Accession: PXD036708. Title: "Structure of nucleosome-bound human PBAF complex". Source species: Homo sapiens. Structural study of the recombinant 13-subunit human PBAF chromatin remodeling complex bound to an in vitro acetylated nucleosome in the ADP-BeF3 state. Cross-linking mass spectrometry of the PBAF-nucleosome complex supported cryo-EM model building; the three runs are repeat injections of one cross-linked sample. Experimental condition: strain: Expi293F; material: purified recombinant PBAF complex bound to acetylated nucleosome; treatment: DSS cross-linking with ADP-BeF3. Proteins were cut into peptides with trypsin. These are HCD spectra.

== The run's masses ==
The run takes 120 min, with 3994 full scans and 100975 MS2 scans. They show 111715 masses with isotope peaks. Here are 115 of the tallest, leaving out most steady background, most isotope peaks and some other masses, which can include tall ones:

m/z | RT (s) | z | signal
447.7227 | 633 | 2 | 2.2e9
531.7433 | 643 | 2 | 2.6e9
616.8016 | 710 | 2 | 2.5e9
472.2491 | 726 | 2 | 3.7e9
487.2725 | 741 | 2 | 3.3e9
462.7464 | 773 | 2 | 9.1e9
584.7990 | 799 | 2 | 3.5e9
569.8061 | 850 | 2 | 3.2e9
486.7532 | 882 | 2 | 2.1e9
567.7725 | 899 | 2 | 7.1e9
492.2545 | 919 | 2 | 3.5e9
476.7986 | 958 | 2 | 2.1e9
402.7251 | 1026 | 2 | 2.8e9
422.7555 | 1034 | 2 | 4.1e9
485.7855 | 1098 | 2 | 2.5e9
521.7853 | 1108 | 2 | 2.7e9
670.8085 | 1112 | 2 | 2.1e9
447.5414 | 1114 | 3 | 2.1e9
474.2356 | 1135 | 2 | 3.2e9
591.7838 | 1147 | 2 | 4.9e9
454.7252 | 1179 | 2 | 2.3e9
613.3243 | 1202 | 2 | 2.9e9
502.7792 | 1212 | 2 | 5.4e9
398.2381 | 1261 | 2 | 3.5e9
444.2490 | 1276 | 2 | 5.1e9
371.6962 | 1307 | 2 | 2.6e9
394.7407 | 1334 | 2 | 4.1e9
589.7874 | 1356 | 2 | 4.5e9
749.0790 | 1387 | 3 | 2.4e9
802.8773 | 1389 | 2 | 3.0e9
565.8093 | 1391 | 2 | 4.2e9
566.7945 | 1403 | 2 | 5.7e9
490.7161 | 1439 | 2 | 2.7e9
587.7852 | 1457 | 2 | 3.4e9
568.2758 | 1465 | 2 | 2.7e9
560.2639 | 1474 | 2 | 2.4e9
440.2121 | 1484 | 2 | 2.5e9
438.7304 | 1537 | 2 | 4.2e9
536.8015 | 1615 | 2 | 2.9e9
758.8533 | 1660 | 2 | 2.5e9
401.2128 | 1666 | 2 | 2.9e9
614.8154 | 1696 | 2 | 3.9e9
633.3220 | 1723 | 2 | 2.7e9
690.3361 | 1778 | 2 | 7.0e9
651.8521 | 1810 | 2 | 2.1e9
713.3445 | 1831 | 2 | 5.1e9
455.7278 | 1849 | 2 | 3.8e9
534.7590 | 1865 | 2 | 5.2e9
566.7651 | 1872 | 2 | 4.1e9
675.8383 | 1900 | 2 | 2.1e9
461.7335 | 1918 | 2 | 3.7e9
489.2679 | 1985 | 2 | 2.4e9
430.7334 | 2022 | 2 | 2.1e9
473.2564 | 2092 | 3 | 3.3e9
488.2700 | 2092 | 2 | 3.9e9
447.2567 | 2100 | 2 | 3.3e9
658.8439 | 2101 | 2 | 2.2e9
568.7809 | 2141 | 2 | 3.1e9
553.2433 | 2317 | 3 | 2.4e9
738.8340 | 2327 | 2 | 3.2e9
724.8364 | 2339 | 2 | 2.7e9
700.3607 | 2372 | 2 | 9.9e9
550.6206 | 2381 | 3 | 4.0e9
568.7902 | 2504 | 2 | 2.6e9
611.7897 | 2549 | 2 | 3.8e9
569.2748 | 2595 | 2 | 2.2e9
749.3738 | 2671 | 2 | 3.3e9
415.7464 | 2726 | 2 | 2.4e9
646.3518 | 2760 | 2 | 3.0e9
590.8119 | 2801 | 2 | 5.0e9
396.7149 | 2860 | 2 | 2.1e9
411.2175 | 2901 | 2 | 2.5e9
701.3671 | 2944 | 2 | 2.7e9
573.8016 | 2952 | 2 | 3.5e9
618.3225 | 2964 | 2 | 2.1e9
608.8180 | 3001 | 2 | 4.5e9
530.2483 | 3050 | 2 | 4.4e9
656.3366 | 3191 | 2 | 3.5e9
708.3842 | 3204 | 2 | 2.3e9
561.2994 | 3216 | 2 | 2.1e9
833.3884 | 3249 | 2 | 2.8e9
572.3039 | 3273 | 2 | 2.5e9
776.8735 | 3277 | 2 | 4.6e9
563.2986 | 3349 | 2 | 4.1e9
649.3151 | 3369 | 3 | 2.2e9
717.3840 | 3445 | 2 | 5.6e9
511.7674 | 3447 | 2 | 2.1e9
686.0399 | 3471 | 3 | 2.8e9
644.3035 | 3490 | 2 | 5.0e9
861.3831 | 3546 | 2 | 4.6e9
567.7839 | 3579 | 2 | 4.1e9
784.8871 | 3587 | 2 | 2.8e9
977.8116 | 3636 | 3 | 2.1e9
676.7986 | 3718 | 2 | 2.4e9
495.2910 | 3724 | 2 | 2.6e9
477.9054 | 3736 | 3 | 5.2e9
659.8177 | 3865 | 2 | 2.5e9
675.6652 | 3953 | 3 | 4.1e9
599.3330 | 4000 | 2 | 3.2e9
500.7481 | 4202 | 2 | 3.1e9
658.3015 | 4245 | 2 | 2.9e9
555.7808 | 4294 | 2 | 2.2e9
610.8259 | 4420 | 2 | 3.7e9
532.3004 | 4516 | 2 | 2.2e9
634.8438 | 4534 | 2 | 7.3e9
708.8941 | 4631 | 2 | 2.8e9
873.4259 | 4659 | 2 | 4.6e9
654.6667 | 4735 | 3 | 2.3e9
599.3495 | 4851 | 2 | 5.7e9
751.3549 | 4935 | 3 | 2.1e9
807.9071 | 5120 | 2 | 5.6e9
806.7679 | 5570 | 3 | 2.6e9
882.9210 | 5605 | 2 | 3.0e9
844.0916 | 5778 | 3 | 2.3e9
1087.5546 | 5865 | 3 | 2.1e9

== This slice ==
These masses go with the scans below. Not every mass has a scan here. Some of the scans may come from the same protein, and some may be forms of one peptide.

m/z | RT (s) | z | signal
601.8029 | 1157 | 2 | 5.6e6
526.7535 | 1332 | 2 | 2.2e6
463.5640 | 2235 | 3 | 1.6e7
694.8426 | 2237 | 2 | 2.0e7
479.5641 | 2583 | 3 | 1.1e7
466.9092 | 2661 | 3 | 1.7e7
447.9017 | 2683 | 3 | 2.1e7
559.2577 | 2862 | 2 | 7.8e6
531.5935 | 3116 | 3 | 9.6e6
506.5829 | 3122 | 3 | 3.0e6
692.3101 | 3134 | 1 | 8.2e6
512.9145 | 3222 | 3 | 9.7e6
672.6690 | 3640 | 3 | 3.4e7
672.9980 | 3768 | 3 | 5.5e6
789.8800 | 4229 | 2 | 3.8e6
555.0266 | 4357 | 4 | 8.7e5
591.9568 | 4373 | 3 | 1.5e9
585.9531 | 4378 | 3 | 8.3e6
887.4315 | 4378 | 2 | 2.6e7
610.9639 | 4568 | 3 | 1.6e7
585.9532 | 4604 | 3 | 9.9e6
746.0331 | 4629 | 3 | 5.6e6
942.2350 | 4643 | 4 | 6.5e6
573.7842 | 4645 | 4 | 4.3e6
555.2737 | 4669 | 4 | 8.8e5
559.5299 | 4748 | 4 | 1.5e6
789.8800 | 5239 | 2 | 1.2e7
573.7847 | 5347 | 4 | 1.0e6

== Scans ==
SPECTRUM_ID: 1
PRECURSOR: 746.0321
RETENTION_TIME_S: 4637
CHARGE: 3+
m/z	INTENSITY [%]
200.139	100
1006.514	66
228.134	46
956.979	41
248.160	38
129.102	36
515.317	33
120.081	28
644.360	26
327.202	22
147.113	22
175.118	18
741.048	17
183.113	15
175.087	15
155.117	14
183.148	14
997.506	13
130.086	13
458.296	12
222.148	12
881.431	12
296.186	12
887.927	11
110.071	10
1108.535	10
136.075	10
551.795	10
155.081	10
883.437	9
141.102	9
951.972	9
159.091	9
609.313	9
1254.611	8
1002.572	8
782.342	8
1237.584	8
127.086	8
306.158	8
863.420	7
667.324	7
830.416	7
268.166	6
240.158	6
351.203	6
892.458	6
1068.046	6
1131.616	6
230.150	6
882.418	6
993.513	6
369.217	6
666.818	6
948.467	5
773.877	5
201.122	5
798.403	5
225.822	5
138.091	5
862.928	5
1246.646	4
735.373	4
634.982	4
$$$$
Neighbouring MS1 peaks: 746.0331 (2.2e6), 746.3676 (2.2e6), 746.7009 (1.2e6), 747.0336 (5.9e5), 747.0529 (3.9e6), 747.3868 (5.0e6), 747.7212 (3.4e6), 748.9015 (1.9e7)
Candidate: FWKDIVDDN[Deamidated]EVRDLISDR
Match confidence: 90%
Also possible: none close
Explained peaks: immonium F at 120.081 | immonium W at 159.091 | y1 at 175.118 | a2 at 306.158 | y9(2+) at 551.795 | y10(2+) at 609.313 | y16(3+) at 634.982 | y11(2+) at 666.818 | y11(2+) isotope at 667.324 | y13(2+) at 773.877 | y14(2+) at 830.416 | y15(2+) at 887.927 | y16(2+) at 951.972

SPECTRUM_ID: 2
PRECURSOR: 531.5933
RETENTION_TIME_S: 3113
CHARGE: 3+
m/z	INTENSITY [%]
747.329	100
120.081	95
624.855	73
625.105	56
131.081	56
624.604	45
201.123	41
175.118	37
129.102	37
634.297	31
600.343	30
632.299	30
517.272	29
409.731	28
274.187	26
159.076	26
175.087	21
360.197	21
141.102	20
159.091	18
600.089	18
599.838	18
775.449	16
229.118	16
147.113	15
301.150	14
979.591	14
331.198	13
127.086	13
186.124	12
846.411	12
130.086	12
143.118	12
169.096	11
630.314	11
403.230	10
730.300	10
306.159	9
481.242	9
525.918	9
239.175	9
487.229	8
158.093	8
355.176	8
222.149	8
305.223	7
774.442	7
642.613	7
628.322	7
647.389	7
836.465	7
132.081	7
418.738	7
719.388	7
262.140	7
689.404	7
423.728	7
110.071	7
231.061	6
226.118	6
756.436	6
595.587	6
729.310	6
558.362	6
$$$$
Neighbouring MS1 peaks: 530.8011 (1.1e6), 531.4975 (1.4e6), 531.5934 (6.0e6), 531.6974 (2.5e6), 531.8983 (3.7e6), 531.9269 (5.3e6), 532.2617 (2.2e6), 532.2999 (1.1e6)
Candidate: FWK[Carbamidomethyl]DIVDDNEVR
Match confidence: 60%
Also possible: FWKD[Carbamidomethyl]IVDDNEVR - 10%
Explained peaks, taking the likeliest candidate: immonium F at 120.081 | y1-NH3 at 158.093 | immonium W at 159.091 | y1 at 175.118 | y2 at 274.187 | a2 at 306.159 | y3 at 403.230 | b6(2+) at 423.728 | b7(2+) at 481.242 | internal WK[Carbamidomethyl]D at 487.229 | y4 at 517.272 | prec-NH3(3+) at 525.918 | y10(2+) at 630.314 | y5 at 632.299 | b4 at 634.297 | y6-H2O at 729.310 | y6-NH3 at 730.300 | y6 at 747.329

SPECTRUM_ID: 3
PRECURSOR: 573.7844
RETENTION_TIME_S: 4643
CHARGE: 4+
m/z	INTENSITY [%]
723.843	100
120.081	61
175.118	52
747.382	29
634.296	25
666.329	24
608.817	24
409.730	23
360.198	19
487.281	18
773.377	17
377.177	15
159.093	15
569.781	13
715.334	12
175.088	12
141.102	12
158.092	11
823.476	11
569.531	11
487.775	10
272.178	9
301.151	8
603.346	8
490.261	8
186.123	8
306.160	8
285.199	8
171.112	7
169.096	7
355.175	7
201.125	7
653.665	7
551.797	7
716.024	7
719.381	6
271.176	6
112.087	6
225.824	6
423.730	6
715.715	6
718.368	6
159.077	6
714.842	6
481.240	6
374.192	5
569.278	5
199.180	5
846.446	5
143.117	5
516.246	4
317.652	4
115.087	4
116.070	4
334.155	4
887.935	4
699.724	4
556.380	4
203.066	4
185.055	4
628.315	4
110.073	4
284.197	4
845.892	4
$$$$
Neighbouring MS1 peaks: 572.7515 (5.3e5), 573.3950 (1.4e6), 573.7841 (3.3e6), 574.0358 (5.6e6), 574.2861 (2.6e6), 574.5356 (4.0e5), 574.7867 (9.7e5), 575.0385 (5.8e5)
Compared with scan 1, this peptide measures about 56.03 Da heavier. Shared peaks include that scan's y1 and y9(2+). Moved by the same mass, divided by the ion's charge: that scan's y16(3+) to 653.665.
Candidate: FWK[Carbamidomethyl]DIVDDNEVRDLISDR
Match confidence: 60%
Also possible: FWKD[Carbamidomethyl]IVDDNEVRDLISDR - 10%
Explained peaks, taking the likeliest candidate: immonium R-NH3 at 112.087 | immonium F at 120.081 | y1-NH3 at 158.092 | immonium W at 159.093 | y1 at 175.118 | internal SD-H2O at 185.055 | internal IS at 201.125 | internal SD at 203.066 | internal K[Carbamidomethyl]D at 301.151 | a2 at 306.160 | b4(2+) at 317.652 | b2 at 334.155 | b5(2+) at 374.192 | y3 at 377.177 | b6(2+) at 423.730 | b7(2+) at 481.240 | y4 at 490.261 | y9(2+) at 551.797 | prec-H2O(4+) at 569.278 | prec-NH3(4+) at 569.531 | prec-NH3(4+) isotope at 569.781 | y5 at 603.346 | y10(2+) at 608.817 | b4 at 634.296 | y16(3+) at 653.665 | y11(2+) at 666.329 | y12-H2O(2+) at 714.842 | y12-NH3(2+) at 715.334 | y6 at 718.368 | y12(2+) at 723.843 | b5 at 747.382 | y13(2+) at 773.377 | b6 at 846.446

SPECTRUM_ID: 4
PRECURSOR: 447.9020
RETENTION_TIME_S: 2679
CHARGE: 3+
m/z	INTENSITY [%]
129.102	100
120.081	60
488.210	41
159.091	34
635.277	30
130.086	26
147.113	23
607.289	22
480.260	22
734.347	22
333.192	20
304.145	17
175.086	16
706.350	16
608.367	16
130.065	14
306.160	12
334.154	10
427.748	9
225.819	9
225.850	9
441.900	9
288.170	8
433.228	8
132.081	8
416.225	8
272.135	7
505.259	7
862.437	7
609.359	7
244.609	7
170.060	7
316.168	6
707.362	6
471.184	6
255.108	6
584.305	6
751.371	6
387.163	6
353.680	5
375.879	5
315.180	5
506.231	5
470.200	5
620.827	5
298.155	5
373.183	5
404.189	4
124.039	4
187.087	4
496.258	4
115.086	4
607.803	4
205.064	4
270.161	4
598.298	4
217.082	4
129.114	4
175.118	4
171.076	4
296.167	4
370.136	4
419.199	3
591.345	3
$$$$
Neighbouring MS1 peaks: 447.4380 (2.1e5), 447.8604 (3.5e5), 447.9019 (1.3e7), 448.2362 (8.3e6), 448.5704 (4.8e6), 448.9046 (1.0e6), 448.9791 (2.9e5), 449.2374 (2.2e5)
Candidate: TDRDFVKFWK
Match confidence: 99%
Also possible: none close
Explained peaks: immonium F at 120.081 | y1-H2O at 129.102 | immonium R at 129.114 | y1-NH3 at 130.086 | y1 at 147.113 | immonium W at 159.091 | b2 at 217.082 | b4(2+) at 244.609 | internal DR at 272.135 | y4-NH3(2+) at 296.167 | internal FW-CO at 306.160 | y2-H2O at 315.180 | y2-NH3 at 316.168 | y2 at 333.192 | internal FW at 334.154 | b3 at 373.183 | y8(3+) at 375.879 | internal DRD at 387.163 | y6(2+) at 427.748 | prec-H2O(3+) at 441.900 | b4-H2O at 470.200 | b4-NH3 at 471.184 | y3 at 480.260 | b4 at 488.210 | b8-H2O(2+) at 496.258 | b8(2+) at 505.259 | b9(2+) at 598.298 | y9(2+) at 620.827 | b5 at 635.277 | a6 at 706.350 | b6 at 734.347 | b7 at 862.437

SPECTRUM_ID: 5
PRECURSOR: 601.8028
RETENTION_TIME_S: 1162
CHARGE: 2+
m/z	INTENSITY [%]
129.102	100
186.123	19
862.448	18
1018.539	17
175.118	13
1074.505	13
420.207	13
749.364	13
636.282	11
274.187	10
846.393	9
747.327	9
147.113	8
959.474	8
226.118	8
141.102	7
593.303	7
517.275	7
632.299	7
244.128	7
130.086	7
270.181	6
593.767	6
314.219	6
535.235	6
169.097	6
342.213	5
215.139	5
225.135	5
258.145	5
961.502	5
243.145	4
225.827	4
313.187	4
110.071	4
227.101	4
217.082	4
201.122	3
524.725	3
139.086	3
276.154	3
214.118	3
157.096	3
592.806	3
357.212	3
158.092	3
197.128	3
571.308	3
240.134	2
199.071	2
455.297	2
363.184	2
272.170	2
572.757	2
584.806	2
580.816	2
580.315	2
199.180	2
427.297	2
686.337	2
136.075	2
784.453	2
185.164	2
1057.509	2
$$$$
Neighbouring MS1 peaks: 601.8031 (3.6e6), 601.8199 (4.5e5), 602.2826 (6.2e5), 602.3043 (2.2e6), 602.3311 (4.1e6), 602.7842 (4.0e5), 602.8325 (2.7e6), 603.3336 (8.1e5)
Candidate: KDIVDDNEVR
Match confidence: 99%
Also possible: none close
Explained peaks: y1-NH3 at 158.092 | y1 at 175.118 | b2-H2O at 226.118 | b2-NH3 at 227.101 | b2 at 244.128 | y2 at 274.187 | b3 at 357.212 | y4 at 517.275 | b5 at 571.308 | y5 at 632.299 | b6 at 686.337 | y6 at 747.327 | y7 at 846.393 | y8 at 959.474 | y9 at 1074.505

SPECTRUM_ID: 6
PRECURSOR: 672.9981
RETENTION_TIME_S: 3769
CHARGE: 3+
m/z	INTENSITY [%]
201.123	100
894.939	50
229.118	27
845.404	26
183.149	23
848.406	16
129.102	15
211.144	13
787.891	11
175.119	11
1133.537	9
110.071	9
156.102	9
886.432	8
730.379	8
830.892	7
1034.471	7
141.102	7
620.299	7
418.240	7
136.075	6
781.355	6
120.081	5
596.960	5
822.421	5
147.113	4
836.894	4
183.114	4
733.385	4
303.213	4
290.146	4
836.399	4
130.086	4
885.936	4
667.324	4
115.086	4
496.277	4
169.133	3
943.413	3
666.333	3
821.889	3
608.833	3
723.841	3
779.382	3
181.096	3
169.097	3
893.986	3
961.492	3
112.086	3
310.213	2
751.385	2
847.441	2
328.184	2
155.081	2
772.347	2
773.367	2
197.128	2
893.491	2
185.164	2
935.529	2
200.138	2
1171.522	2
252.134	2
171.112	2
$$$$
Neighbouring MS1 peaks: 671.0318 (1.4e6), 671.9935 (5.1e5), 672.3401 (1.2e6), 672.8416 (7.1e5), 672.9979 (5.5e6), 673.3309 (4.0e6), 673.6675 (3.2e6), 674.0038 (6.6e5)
Candidate: DIVDDNEVRDLISDRN[Deamidated]K
Match confidence: 99%
Also possible: none close
Explained peaks: immonium R-NH3 at 112.086 | y1-H2O at 129.102 | y1-NH3 at 130.086 | y1 at 147.113 | a2 at 201.123 | b2 at 229.118 | b3 at 328.184 | y3 at 418.240 | y15(3+) at 596.960 | y10(2+) at 608.833 | y5 at 620.299 | prec-NH3(3+) at 667.324 | y12(2+) at 730.379 | y6 at 733.385 | y13-NH3(2+) at 779.382 | y13(2+) at 787.891 | y14-H2O(2+) at 836.399 | y14-NH3(2+) at 836.894 | y14(2+) at 845.404 | y15-H2O(2+) at 885.936 | y15-NH3(2+) at 886.432 | y15(2+) at 894.939 | y8 at 961.492 | b10 at 1171.522

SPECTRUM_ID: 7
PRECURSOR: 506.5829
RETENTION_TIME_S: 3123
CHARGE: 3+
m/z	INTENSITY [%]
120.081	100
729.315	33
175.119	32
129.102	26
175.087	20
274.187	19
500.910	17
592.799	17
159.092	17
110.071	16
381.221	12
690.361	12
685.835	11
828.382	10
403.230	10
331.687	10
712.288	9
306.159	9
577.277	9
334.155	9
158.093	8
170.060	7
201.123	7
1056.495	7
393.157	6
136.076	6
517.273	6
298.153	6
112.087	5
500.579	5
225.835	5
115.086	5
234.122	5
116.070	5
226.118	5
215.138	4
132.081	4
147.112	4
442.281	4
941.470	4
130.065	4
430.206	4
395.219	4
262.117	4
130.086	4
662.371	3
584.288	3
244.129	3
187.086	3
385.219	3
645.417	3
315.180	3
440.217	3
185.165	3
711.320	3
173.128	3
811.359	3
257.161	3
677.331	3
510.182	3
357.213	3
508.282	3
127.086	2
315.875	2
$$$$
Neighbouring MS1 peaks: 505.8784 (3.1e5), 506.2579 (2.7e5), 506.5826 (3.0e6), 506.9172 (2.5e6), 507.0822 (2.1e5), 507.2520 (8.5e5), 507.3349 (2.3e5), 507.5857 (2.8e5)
Candidate: FWKDIVD[Dehydrated]DNEVR
Match confidence: 50%
Also possible: FWKDIVDD[Dehydrated]NEVR - 40%
Explained peaks, taking the likeliest candidate: immonium R-NH3 at 112.087 | immonium F at 120.081 | y1-NH3 at 158.093 | immonium W at 159.092 | y1 at 175.119 | internal KD at 244.129 | y2-NH3 at 257.161 | y2 at 274.187 | a2 at 306.159 | internal WK at 315.180 | b2 at 334.155 | internal KDI at 357.213 | y3-H2O at 385.219 | b6(2+) at 395.219 | y3 at 403.230 | internal WKD at 430.206 | prec-H2O(3+) at 500.579 | prec-NH3(3+) at 500.910 | y4 at 517.273 | b4 at 577.277 | y10-NH3(2+) at 584.288 | y10(2+) at 592.799 | y11-NH3(2+) at 677.331 | y11(2+) at 685.835 | b5 at 690.361 | y6-NH3 at 712.288 | y6 at 729.315 | y7-NH3 at 811.359 | y7 at 828.382 | y8 at 941.470 | y9 at 1056.495

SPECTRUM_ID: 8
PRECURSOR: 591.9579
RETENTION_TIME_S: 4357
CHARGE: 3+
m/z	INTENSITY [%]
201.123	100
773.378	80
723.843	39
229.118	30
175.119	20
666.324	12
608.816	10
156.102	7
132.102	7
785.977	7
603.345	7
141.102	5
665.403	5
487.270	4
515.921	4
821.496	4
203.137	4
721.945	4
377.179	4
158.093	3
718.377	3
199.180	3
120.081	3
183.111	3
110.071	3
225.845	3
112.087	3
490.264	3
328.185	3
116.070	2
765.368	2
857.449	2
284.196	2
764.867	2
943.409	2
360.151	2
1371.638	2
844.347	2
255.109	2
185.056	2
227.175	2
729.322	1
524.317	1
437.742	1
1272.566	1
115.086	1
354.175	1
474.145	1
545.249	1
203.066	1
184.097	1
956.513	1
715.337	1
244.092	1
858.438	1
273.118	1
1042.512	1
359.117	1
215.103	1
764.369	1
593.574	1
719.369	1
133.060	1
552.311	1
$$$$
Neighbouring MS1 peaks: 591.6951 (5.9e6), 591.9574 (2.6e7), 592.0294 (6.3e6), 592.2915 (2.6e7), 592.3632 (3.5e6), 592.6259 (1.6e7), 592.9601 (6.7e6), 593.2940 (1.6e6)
Relative to scan 6, this peptide measures about 243.12 Da lighter. Recurring here: that scan's b2 and b3. Moved by the same mass, divided by the ion's charge: that scan's y3 to 175.119 (y1 here), y5 to 377.179 (y3 here), y6 to 490.264 (y4 here), y8 to 718.377 (y6 here), y10(2+) to 487.270 (y8(2+) here).
Candidate: DIVDDNEVRDLISDR
Match confidence: 99%
Also possible: none close
Explained peaks: immonium R-NH3 at 112.087 | y1-NH3 at 158.093 | y1 at 175.119 | internal SD-H2O at 185.056 | internal LI-CO at 199.180 | a2 at 201.123 | internal SD at 203.066 | internal VD at 215.103 | internal LI at 227.175 | b2 at 229.118 | internal NE at 244.092 | y2-NH3 at 273.118 | b3 at 328.185 | internal DNE at 359.117 | y3-NH3 at 360.151 | y3 at 377.179 | y7(2+) at 437.742 | internal DDNE at 474.145 | y8(2+) at 487.270 | y4 at 490.264 | y13(3+) at 515.921 | y5 at 603.345 | y10(2+) at 608.816 | y11(2+) at 666.324 | y12-NH3(2+) at 715.337 | y6 at 718.377 | y12(2+) at 723.843 | y13-H2O(2+) at 764.369 | y13-NH3(2+) at 764.867 | y13-NH3(2+) isotope at 765.368 | y13(2+) at 773.378 | y7-NH3 at 857.449 | y8-NH3 at 956.513

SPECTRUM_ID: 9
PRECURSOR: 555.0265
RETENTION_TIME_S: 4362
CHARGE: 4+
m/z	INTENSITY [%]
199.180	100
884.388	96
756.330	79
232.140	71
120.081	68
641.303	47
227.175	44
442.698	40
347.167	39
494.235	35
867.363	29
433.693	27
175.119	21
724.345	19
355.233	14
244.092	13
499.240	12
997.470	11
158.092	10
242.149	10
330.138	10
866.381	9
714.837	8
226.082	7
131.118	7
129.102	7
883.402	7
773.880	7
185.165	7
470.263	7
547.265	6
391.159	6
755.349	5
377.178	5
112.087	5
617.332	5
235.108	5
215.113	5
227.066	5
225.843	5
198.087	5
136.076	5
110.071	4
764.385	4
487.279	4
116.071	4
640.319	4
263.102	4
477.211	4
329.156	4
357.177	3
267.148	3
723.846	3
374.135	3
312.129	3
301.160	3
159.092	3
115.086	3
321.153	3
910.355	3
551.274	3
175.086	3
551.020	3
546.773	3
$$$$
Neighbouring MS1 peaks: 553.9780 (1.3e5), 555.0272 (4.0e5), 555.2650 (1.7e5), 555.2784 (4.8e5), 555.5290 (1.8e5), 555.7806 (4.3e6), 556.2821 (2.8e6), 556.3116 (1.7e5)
Candidate: FWKDIVD[Dehydrated]DNEVRDLISDR
Match confidence: 10%
Also possible: FWKDIVDD[Dehydrated]NEVRDLISDR - 10%; FWKDIVDDNE[Dehydrated]VRDLISDR - 5%
Explained peaks, taking the likeliest candidate: immonium R-NH3 at 112.087 | immonium F at 120.081 | y1-NH3 at 158.092 | immonium W at 159.092 | y1 at 175.119 | y3 at 377.178 | y8(2+) at 487.279 | y12(2+) at 714.837 | y13(2+) at 764.385

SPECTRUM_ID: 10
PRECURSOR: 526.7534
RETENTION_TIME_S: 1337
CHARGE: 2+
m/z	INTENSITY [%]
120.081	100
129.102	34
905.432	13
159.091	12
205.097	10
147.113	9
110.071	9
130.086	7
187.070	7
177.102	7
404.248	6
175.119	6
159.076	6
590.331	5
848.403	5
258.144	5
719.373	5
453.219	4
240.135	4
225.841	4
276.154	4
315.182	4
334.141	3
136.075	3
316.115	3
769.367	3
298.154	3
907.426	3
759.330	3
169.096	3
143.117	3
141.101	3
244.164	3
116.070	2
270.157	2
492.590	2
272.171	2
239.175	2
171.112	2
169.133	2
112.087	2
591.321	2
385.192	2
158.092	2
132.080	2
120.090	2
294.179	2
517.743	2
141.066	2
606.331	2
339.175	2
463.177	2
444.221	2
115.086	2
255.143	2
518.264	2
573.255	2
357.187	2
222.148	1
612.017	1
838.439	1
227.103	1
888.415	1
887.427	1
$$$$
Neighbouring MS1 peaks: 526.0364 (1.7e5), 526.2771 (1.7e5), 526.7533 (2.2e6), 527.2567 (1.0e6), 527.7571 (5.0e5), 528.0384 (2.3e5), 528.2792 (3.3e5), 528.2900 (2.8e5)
Candidate: FGEEWKEK
Match confidence: 99%
Also possible: none close
Explained peaks: immonium F at 120.081 | y1-H2O at 129.102 | y1-NH3 at 130.086 | y1 at 147.113 | internal GE-CO at 159.076 | immonium W at 159.091 | a2 at 177.102 | internal GE at 187.070 | b2 at 205.097 | y2-H2O at 258.144 | y2 at 276.154 | internal WK at 315.182 | internal GEE at 316.115 | b3 at 334.141 | y3 at 404.248 | y7-H2O(2+) at 444.221 | y7(2+) at 453.219 | b4 at 463.177 | prec-H2O(2+) at 517.743 | y4 at 590.331 | y5 at 719.373 | y6 at 848.403 | y7-H2O at 887.427 | y7-NH3 at 888.415 | y7 at 905.432

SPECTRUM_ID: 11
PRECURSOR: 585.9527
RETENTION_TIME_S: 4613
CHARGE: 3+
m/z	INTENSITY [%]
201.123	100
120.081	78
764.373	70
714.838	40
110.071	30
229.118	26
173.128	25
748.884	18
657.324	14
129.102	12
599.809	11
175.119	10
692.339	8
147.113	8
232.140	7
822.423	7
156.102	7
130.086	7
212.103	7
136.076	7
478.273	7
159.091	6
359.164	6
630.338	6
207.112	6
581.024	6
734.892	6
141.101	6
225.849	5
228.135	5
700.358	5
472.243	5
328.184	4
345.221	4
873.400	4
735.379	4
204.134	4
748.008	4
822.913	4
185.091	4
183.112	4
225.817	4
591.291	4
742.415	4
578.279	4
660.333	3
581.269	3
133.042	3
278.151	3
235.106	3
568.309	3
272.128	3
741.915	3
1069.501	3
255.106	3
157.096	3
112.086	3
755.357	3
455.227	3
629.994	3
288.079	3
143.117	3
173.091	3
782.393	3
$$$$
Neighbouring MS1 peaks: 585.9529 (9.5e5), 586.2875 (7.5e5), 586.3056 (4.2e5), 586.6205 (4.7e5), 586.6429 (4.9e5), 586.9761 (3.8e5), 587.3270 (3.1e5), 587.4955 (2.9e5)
Relative to scan 8, the neutral mass is about 18.02 Da lighter. Recurring here: scan 8's b2, b3 and y1. Shifted by that mass, divided by the ion's charge: that scan's y3 to 359.164, y4 to 472.243, y6 to 700.358, y8(2+) to 478.273, y10(2+) to 599.809.
Candidate: DIVDDNEVRDLISD[Dehydrated]R
Match confidence: 80%
Also possible: DIVDDNEVRDLIS[Dehydrated]DR - 10%
Explained peaks, taking the likeliest candidate: immonium R-NH3 at 112.086 | y1 at 175.119 | a2 at 201.123 | b2 at 229.118 | y2-NH3 at 255.106 | b3 at 328.184 | y3 at 359.164 | y4-NH3 at 455.227 | y4 at 472.243 | y8(2+) at 478.273 | y5-NH3 at 568.309 | y10-NH3(2+) at 591.291 | y10(2+) at 599.809 | y11(2+) at 657.324 | y6 at 700.358 | y12(2+) at 714.838 | y13-H2O(2+) at 755.357 | y13(2+) at 764.373

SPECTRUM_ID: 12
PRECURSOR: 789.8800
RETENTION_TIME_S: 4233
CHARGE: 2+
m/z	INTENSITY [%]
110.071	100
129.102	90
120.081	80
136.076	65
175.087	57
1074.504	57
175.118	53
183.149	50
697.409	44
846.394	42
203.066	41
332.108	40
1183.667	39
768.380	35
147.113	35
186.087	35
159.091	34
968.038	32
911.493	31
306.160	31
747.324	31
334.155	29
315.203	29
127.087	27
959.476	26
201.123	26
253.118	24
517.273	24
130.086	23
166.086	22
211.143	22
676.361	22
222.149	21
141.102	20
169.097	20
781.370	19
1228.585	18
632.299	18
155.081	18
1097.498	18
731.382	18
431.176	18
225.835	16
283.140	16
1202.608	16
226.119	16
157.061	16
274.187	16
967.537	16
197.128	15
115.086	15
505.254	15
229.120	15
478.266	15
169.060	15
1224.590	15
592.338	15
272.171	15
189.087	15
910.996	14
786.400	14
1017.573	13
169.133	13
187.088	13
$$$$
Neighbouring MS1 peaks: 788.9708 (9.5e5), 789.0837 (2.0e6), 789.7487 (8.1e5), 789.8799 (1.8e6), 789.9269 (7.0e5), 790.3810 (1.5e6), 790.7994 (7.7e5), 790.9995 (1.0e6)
Against scan 5, the neutral mass is about 376.15 Da heavier. Shared peaks include that scan's y1, y2, y4, y5, y6, y7, y8 and y9.
Candidate: FWK[Carbamyl]DIVDDNEVR
Match confidence: 85%
Also possible: none close
Explained peaks: immonium F at 120.081 | immonium W at 159.091 | y1 at 175.118 | y2 at 274.187 | a2 at 306.160 | b2 at 334.155 | b3 at 505.254 | y4 at 517.273 | y5 at 632.299 | y6 at 747.324 | prec-NH3(2+) at 781.370 | y7 at 846.394 | y8 at 959.476 | y9 at 1074.504 | y10-NH3 at 1228.585

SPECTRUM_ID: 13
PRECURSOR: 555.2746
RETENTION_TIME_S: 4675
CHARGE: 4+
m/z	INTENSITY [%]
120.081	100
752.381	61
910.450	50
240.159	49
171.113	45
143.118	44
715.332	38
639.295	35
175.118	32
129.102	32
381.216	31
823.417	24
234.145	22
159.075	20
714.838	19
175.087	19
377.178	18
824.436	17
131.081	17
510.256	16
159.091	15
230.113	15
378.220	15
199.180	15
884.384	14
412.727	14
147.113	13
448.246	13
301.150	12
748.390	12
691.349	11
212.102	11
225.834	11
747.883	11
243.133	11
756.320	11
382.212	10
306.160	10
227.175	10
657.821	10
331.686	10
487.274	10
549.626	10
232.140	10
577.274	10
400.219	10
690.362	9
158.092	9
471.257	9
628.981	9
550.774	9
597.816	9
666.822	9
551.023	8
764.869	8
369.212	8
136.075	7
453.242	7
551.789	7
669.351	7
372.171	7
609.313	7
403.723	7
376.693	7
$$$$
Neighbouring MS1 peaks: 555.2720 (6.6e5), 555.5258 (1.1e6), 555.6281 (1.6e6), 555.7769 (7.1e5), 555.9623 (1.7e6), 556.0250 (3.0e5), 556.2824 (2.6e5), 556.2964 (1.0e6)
Compared with scan 1, this peptide measures about 18.01 Da lighter. Recurring here: that scan's y1 and y9(2+). Shifted by that mass, divided by the ion's charge: scan 1's y11(2+) to 657.821, y13(2+) to 764.869, y16(3+) to 628.981.
Candidate: FWKDIVDDN[Ammonia-loss]EVRDLISDR
Match confidence: 70%
Also possible: none close
Explained peaks: immonium F at 120.081 | y1-NH3 at 158.092 | immonium W at 159.091 | y1 at 175.118 | a2 at 306.160 | y3 at 377.178 | y8(2+) at 487.274 | y13(3+) at 510.256 | prec-H2O(4+) at 550.774 | prec-NH3(4+) at 551.023 | y9(2+) at 551.789 | b4 at 577.274 | y16(3+) at 628.981 | y11(2+) at 657.821 | b5 at 690.362 | y12(2+) at 715.332 | y13(2+) at 764.869

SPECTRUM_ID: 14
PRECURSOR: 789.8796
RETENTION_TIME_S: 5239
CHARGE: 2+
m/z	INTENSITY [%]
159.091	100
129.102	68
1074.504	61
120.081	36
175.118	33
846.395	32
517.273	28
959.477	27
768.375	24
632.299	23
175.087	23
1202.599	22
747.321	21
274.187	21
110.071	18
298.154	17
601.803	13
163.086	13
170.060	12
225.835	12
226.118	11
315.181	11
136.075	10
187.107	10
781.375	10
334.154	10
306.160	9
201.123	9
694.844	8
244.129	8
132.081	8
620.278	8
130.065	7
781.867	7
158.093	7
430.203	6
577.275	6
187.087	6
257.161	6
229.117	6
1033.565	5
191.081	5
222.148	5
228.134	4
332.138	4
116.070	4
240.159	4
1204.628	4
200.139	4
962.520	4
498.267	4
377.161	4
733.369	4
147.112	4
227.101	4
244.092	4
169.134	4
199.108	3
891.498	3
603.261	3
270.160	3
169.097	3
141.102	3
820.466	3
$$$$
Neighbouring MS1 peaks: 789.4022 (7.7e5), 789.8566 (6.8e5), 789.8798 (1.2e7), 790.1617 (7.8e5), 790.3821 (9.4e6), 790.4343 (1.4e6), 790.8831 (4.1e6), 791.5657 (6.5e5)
The same precursor as scan 12, but 17 min later. A modification may sit on another residue here, which would move the fragments between the two sites. Shared peaks include that scan's y1, y2, y4, y5, y6, y7, y8 and y9.
Candidate: [Carbamyl]-FWKDIVDDNEVR
Match confidence: 90%
Also possible: none close
Explained peaks: immonium F at 120.081 | y1-NH3 at 158.093 | immonium W at 159.091 | a1 at 163.086 | y1 at 175.118 | b1 at 191.081 | internal DI-CO at 201.123 | internal DI at 229.117 | internal NE at 244.092 | internal KD at 244.129 | y2-NH3 at 257.161 | y2 at 274.187 | internal WK at 315.181 | b2 at 377.161 | y4 at 517.273 | y10(2+) at 601.803 | b4-NH3 at 603.261 | b4 at 620.278 | y5 at 632.299 | y11(2+) at 694.844 | b5 at 733.369 | y6 at 747.321 | y7 at 846.395 | y8 at 959.477 | y9 at 1074.504 | y10 at 1202.599

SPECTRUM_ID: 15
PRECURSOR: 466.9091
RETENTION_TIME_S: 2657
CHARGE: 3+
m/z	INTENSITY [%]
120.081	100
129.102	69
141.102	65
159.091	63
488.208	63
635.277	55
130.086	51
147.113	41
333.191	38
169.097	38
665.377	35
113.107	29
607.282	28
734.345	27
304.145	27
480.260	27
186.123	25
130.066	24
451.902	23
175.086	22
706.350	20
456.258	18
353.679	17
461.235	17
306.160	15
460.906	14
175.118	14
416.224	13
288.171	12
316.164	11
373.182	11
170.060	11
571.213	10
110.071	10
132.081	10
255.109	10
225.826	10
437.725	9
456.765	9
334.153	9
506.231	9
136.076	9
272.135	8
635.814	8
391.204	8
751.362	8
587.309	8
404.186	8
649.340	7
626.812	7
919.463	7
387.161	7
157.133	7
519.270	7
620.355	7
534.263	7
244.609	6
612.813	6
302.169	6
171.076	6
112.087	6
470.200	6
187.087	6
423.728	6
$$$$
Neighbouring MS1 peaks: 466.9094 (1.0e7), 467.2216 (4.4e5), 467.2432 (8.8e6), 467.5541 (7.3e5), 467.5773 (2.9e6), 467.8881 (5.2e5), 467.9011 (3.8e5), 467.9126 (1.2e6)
Compared with scan 4, this peptide measures about 57.02 Da heavier. Recurring here: that scan's b3, b4, b4(2+), b5, b6, y1, y2 and y3. Shifted by that mass, divided by the ion's charge: that scan's b7 to 919.463, b9(2+) to 626.812, y6(2+) to 456.258, y9(2+) to 649.340.
Candidate: TDRDFVK[Carbamidomethyl]FWK
Match confidence: 90%
Also possible: none close
Explained peaks: immonium R-NH3 at 112.087 | immonium F at 120.081 | y1-H2O at 129.102 | y1-NH3 at 130.086 | y1 at 147.113 | immonium W at 159.091 | b4(2+) at 244.609 | internal DR at 272.135 | internal FW-CO at 306.160 | y2-NH3 at 316.164 | y2 at 333.191 | internal FW at 334.153 | b3 at 373.182 | internal DRD at 387.161 | y6(2+) at 456.258 | prec-H2O(3+) at 460.906 | prec-NH3(3+) at 461.235 | b4-H2O at 470.200 | y3 at 480.260 | b4 at 488.208 | internal K[Carbamidomethyl]FW at 519.270 | a5 at 607.282 | b9(2+) at 626.812 | b5 at 635.277 | y9(2+) at 649.340 | y4 at 665.377 | a6 at 706.350 | b6 at 734.345 | b7 at 919.463

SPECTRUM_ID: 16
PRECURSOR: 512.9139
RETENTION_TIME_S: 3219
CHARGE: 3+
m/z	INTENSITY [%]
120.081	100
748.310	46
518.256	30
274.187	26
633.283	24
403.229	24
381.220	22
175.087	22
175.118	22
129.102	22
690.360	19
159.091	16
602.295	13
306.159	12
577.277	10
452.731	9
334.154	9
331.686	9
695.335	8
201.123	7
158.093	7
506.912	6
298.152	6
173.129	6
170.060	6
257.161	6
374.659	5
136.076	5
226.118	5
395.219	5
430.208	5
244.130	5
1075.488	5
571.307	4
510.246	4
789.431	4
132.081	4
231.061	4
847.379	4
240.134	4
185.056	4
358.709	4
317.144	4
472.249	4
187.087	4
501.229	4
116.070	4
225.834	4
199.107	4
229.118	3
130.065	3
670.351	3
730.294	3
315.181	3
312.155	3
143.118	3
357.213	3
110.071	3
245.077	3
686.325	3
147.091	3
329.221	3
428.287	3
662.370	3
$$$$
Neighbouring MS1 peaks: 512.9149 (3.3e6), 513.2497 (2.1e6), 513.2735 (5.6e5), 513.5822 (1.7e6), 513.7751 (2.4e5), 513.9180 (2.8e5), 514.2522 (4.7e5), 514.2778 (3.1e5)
Compared with scan 1, this peptide measures about 699.35 Da lighter. The peaks in common include that scan's y1. Moved by the same mass, divided by the ion's charge: that scan's y11(2+) to 317.144 (y5(2+) here), y16(2+) to 602.295 (y10(2+) here).
Candidate: FWKDIVDDN[Deamidated]EVR
Match confidence: 99%
Also possible: none close
Explained peaks: immonium F at 120.081 | y1-NH3 at 158.093 | immonium W at 159.091 | y1 at 175.118 | internal DI-CO at 201.123 | internal DI at 229.118 | internal DD at 231.061 | internal KD at 244.130 | internal N[Deamidated]E at 245.077 | y2-NH3 at 257.161 | y2 at 274.187 | a2 at 306.159 | internal WK at 315.181 | y5(2+) at 317.144 | b2 at 334.154 | internal KDI at 357.213 | y6(2+) at 374.659 | b6(2+) at 395.219 | y3 at 403.229 | internal WKD at 430.208 | b7(2+) at 452.731 | y4-NH3 at 501.229 | prec-H2O(3+) at 506.912 | b8(2+) at 510.246 | y4 at 518.256 | b4 at 577.277 | y10(2+) at 602.295 | y5 at 633.283 | a5 at 662.370 | y11-H2O(2+) at 686.325 | b5 at 690.360 | y11(2+) at 695.335 | y6-H2O at 730.294 | y6 at 748.310 | b6 at 789.431 | y7 at 847.379 | y9 at 1075.488

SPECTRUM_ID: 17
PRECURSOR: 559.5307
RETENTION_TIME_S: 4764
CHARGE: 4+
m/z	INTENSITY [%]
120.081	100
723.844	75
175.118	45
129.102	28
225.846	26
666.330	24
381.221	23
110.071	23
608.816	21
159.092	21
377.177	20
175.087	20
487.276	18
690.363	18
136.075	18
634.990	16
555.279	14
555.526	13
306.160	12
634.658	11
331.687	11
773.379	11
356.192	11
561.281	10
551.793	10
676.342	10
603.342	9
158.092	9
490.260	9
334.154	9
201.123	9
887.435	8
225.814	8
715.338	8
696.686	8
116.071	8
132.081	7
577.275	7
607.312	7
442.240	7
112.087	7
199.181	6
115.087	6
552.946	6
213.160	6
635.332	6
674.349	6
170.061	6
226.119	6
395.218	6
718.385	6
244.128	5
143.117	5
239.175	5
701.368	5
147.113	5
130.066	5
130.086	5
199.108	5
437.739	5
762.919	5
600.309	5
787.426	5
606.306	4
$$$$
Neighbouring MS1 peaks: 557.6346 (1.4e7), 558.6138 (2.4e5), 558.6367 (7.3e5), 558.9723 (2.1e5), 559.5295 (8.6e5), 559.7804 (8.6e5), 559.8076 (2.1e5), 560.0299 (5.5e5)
Against scan 1, this peptide measures about 0.98 Da lighter. The peaks in common include scan 1's y1 and y9(2+). Shifted by that mass, divided by the ion's charge: that scan's y10(2+) to 608.816, y11(2+) to 666.330, y13(2+) to 773.379, y15(2+) to 887.435, y16(3+) to 634.658.
Candidate: FWKDIVDDNEVRDLISDR
Match confidence: 99%
Also possible: none close
Explained peaks: immonium R-NH3 at 112.087 | immonium F at 120.081 | y1-NH3 at 158.092 | immonium W at 159.092 | y1 at 175.118 | internal IS at 201.123 | internal IV at 213.160 | internal KD at 244.128 | a2 at 306.160 | b2 at 334.154 | y3 at 377.177 | b6(2+) at 395.218 | y7(2+) at 437.739 | y8(2+) at 487.276 | y4 at 490.260 | y9(2+) at 551.793 | prec-NH3(4+) at 555.279 | prec-NH3(4+) isotope at 555.526 | b4 at 577.275 | y10-NH3(2+) at 600.309 | y5 at 603.342 | y10(2+) at 608.816 | y16(3+) at 634.658 | y16(3+) isotope at 634.990 | y11(2+) at 666.330 | b5 at 690.363 | y17(3+) at 696.686 | y12-NH3(2+) at 715.338 | y12(2+) at 723.844 | y13(2+) at 773.379 | y15(2+) at 887.435

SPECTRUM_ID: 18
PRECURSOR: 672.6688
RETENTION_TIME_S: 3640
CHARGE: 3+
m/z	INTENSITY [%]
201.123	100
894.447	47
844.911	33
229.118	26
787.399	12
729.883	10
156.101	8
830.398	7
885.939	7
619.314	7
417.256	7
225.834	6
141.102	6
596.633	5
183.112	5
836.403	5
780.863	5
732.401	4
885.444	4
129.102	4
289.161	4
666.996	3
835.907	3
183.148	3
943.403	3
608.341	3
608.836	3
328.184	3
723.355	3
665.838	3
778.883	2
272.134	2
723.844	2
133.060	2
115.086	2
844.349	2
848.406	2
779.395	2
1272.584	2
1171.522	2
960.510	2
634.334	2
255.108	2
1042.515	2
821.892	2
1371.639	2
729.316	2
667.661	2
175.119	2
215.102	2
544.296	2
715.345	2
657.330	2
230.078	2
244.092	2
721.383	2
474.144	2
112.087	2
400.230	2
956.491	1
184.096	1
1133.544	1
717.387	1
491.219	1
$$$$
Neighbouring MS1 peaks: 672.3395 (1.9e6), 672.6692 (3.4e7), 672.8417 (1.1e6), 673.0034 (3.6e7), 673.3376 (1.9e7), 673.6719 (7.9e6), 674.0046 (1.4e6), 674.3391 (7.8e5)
Compared with scan 6, the neutral mass is about 0.99 Da lighter. Shared peaks include scan 6's b2, b3 and b10. Shifted by that mass, divided by the ion's charge: that scan's y3 to 417.256, y5 to 619.314, y6 to 732.401, y8 to 960.510, y10(2+) to 608.341.
Candidate: DIVDDNEVRDLISDRNK
Match confidence: 99%
Also possible: none close
Explained peaks: immonium R-NH3 at 112.087 | y1-H2O at 129.102 | a2 at 201.123 | internal VD at 215.102 | b2 at 229.118 | internal DN at 230.078 | internal NE at 244.092 | internal RD at 272.134 | b3 at 328.184 | y3-NH3 at 400.230 | y3 at 417.256 | internal DDNE at 474.144 | y15(3+) at 596.633 | y10(2+) at 608.341 | y5 at 619.314 | prec-NH3(3+) at 666.996 | y12(2+) at 729.883 | y6 at 732.401 | y13-NH3(2+) at 778.883 | y13(2+) at 787.399 | y14-H2O(2+) at 835.907 | y14-NH3(2+) at 836.403 | y14(2+) at 844.911 | y15-H2O(2+) at 885.444 | y15-NH3(2+) at 885.939 | y15(2+) at 894.447 | y8 at 960.510 | b10 at 1171.522

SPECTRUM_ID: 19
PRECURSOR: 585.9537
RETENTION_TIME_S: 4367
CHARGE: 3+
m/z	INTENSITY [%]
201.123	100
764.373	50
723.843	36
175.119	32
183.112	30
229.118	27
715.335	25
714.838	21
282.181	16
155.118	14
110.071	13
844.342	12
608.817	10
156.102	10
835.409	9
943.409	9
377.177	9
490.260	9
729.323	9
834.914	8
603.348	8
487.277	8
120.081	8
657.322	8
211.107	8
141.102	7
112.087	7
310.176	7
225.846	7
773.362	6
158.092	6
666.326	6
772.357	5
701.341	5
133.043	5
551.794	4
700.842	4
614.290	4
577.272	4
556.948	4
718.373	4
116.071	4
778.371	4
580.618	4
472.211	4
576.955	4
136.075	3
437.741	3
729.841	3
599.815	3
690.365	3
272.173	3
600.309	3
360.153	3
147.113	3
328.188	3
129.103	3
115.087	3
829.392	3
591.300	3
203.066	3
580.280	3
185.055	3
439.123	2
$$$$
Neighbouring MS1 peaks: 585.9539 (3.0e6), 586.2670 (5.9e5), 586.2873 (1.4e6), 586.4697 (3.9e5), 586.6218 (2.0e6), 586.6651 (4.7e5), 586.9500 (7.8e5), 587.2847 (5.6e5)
Relative to scan 8, the neutral mass is about 18.01 Da lighter. Recurring here: scan 8's y1, y3, y4, y5, y6, y7(2+), y8(2+) and y10(2+). Moved by the same mass, divided by the ion's charge: that scan's y11(2+) to 657.322, y12(2+) to 714.838, y13(2+) to 764.373.
Candidate: DIVDD[Dehydrated]NEVRDLISDR
Match confidence: 50%
Also possible: DIVD[Dehydrated]DNEVRDLISDR - 35%
Explained peaks, taking the likeliest candidate: immonium R-NH3 at 112.087 | y1-NH3 at 158.092 | y1 at 175.119 | internal SD-H2O at 185.055 | a2 at 201.123 | internal SD at 203.066 | b2-H2O at 211.107 | b2 at 229.118 | b3-H2O at 310.176 | b3 at 328.188 | y3-NH3 at 360.153 | y3 at 377.177 | y7(2+) at 437.741 | y8(2+) at 487.277 | y4 at 490.260 | y9(2+) at 551.794 | prec-NH3(3+) at 580.280 | prec-NH3(3+) isotope at 580.618 | y10-H2O(2+) at 599.815 | y10-NH3(2+) at 600.309 | y5 at 603.348 | y10(2+) at 608.817 | y11(2+) at 657.322 | y6-NH3 at 701.341 | y12(2+) at 714.838 | y12(2+) isotope at 715.335 | y6 at 718.373 | y13(2+) at 764.373

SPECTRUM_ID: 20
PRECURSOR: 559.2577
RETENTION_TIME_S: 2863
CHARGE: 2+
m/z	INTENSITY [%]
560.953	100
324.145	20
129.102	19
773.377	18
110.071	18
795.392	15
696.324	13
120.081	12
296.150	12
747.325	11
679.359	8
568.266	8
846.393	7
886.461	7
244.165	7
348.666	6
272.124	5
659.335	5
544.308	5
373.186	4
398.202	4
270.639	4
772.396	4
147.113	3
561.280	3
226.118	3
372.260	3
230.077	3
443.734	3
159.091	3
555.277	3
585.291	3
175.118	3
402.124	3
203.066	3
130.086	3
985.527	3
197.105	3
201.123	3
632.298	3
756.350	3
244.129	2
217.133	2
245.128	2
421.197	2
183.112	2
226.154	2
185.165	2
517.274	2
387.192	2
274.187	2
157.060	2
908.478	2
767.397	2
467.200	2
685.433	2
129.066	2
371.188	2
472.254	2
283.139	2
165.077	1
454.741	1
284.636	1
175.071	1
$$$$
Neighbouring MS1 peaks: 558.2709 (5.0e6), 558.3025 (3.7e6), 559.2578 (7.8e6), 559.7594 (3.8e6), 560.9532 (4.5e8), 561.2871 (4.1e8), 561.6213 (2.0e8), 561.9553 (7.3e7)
Candidate: [Carbamyl]-DIVDDNEVR
Match confidence: 35%
Also possible: none close
Explained peaks: y1 at 175.118 | a2 at 244.129 | b2 at 272.124 | y2 at 274.187 | b3 at 371.188 | y4 at 517.274 | y5 at 632.298 | y6 at 747.325 | y7 at 846.393

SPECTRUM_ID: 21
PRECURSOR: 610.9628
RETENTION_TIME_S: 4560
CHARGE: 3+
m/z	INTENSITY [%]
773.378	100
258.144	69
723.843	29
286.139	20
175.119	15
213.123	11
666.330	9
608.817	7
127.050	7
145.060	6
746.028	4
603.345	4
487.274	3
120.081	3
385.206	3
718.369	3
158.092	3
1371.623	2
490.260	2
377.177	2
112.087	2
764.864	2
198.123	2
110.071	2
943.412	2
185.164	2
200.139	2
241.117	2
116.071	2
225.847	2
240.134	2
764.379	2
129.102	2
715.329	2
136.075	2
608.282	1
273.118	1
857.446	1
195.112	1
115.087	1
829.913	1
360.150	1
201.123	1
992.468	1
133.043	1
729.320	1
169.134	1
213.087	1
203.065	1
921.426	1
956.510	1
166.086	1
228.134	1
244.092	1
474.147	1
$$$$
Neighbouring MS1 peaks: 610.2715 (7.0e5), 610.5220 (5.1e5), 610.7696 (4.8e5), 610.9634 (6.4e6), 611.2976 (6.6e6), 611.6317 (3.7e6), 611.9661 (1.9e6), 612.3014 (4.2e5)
Against scan 8, the neutral mass is about 57.01 Da heavier. Recurring here: that scan's y4, y5, y6, y8(2+), y10(2+), y11(2+), y12(2+) and y13(2+). Shifted by that mass: scan 8's b2 to 286.139, b3 to 385.206.
Candidate: [Carbamidomethyl]-DIVDDNEVRDLISDR
Match confidence: 75%
Also possible: D[Carbamidomethyl]IVDDNEVRDLISDR - 15%
Explained peaks, taking the likeliest candidate: immonium R-NH3 at 112.087 | a1 at 145.060 | y1-NH3 at 158.092 | y1 at 175.119 | internal IS at 201.123 | internal SD at 203.065 | internal NE at 244.092 | a2 at 258.144 | y2-NH3 at 273.118 | b2 at 286.139 | y3-NH3 at 360.150 | y3 at 377.177 | b3 at 385.206 | internal DDNE at 474.147 | y8(2+) at 487.274 | y4 at 490.260 | y5 at 603.345 | y10(2+) at 608.817 | y11(2+) at 666.330 | y12-NH3(2+) at 715.329 | y6 at 718.369 | y12(2+) at 723.843 | y13-H2O(2+) at 764.379 | y13-NH3(2+) at 764.864 | y13(2+) at 773.378 | y14(2+) at 829.913 | y7-NH3 at 857.446 | y8-NH3 at 956.510

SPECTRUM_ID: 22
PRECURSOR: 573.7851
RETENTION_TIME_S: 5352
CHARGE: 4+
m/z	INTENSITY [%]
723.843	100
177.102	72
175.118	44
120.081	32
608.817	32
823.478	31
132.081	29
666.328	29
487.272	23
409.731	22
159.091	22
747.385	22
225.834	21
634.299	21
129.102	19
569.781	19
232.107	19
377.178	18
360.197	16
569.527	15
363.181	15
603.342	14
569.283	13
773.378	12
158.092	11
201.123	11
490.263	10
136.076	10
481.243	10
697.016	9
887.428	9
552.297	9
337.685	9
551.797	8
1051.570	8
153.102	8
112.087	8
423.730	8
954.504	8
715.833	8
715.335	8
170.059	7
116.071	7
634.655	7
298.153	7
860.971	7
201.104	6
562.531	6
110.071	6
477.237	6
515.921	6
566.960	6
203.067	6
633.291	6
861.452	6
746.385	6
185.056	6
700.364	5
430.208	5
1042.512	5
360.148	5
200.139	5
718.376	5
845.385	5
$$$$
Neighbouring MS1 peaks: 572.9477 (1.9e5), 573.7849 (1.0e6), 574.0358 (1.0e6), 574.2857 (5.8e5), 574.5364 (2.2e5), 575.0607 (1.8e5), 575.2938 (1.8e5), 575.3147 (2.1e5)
Candidate: [Carbamidomethyl]-FWKDIVDDNEVRDLISDR
Match confidence: 40%
Also possible: FWK[Carbamidomethyl]DIVDDNEVRDLISDR - 30%
Explained peaks, taking the likeliest candidate: immonium R-NH3 at 112.087 | immonium F at 120.081 | y1-NH3 at 158.092 | immonium W at 159.091 | y1 at 175.118 | a1 at 177.102 | internal SD-H2O at 185.056 | internal IS at 201.123 | internal SD at 203.067 | y3-NH3 at 360.148 | a2 at 363.181 | y3 at 377.178 | b6(2+) at 423.730 | internal WKD at 430.208 | b7(2+) at 481.243 | y8(2+) at 487.272 | y4 at 490.263 | y13(3+) at 515.921 | y9(2+) at 551.797 | y9(2+) isotope at 552.297 | prec-H2O(4+) at 569.283 | prec-NH3(4+) at 569.527 | prec-NH3(4+) isotope at 569.781 | y5 at 603.342 | y10(2+) at 608.817 | b4 at 634.299 | y16(3+) at 634.655 | y11(2+) at 666.328 | y6-H2O at 700.364 | y12-NH3(2+) at 715.335 | y12-NH3(2+) isotope at 715.833 | y6 at 718.376 | y12(2+) at 723.843 | b5 at 747.385 | y13(2+) at 773.378 | b13(2+) at 845.385 | y15(2+) at 887.428

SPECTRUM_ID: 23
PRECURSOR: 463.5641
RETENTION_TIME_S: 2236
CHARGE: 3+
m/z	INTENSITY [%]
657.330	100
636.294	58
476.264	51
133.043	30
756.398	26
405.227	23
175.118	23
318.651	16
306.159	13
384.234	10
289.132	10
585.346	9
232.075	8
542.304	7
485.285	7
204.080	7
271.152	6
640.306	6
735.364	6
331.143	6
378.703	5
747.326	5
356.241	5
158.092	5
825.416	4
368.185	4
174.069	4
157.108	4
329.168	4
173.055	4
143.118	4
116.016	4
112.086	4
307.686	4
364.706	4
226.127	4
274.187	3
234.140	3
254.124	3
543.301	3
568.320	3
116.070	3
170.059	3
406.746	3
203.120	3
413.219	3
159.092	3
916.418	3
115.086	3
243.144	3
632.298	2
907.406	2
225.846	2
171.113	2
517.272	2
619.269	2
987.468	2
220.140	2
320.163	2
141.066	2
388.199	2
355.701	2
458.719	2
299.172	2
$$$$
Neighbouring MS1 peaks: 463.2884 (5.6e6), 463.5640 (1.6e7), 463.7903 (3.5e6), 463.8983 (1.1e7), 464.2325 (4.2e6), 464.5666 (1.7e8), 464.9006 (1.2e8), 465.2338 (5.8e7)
Compared with scan 5, the neutral mass is about 186.08 Da heavier. Recurring here: scan 5's y1, y2, y4, y5 and y6.
Candidate: WKDIVDDNEVR
Match confidence: 90%
Also possible: none close
Explained peaks: immonium R-NH3 at 112.086 | y1-H2O at 157.108 | b2(2+) at 158.092 | immonium W at 159.092 | y1 at 175.118 | y2 at 274.187 | y4 at 517.272 | y5 at 632.298 | y6 at 747.326

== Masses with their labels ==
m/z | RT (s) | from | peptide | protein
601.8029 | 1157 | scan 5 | KDIVDDNEVR | ARID2
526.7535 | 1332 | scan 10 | FGEEWKEK | ARID2
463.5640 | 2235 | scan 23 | WKDIVDDNEVR | ARID2
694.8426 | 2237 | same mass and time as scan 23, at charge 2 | WKDIVDDNEVR | ARID2
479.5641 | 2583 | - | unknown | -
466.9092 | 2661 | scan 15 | TDRDFVK[Carbamidomethyl]FWK | ARID2
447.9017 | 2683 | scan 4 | TDRDFVKFWK | ARID2
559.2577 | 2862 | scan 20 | [Carbamyl]-DIVDDNEVR (only a guess) | ARID2, if the peptide is right
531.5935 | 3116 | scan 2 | FWK[Carbamidomethyl]DIVDDNEVR (uncertain) | ARID2, if the peptide is right
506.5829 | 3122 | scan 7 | FWKDIVD[Dehydrated]DNEVR (site uncertain) | ARID2
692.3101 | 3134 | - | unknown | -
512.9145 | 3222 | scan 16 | FWKDIVDDN[Deamidated]EVR | ARID2
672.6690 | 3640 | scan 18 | DIVDDNEVRDLISDRNK | ARID2
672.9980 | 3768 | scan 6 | DIVDDNEVRDLISDRN[Deamidated]K | ARID2
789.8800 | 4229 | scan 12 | FWK[Carbamyl]DIVDDNEVR | ARID2
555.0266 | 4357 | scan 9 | FWKDIVD[Dehydrated]DNEVRDLISDR (only a guess) | ARID2, if the peptide is right
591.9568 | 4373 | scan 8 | DIVDDNEVRDLISDR | ARID2
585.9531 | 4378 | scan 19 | DIVDD[Dehydrated]NEVRDLISDR (site uncertain) | ARID2
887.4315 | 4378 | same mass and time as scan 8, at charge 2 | DIVDDNEVRDLISDR | ARID2
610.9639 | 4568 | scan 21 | [Carbamidomethyl]-DIVDDNEVRDLISDR (site uncertain) | ARID2
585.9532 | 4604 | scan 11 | DIVDDNEVRDLISD[Dehydrated]R (site uncertain) | ARID2
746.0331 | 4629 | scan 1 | FWKDIVDDN[Deamidated]EVRDLISDR | ARID2
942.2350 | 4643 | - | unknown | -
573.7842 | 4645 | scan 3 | FWK[Carbamidomethyl]DIVDDNEVRDLISDR (uncertain) | ARID2, if the peptide is right
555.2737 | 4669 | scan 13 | FWKDIVDDN[Ammonia-loss]EVRDLISDR (uncertain) | ARID2, if the peptide is right
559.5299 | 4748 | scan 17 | FWKDIVDDNEVRDLISDR | ARID2
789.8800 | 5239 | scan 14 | [Carbamyl]-FWKDIVDDNEVR | ARID2
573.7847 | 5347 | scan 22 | [Carbamidomethyl]-FWKDIVDDNEVRDLISDR (only a guess) | ARID2, if the peptide is right

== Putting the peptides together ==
- Scans 1, 4, 5, 6, 7, 8, 10, 11, 12, 14, 15, 16, 17, 18, 19, 21 and 23: 8 peptides of AT-rich interactive domain-containing protein 2 (ARID2, Q68CP9). These scans cover residues 221-255 of its 1835 residues. Scans 2, 3, 9, 13, 20 and 22 may belong here too.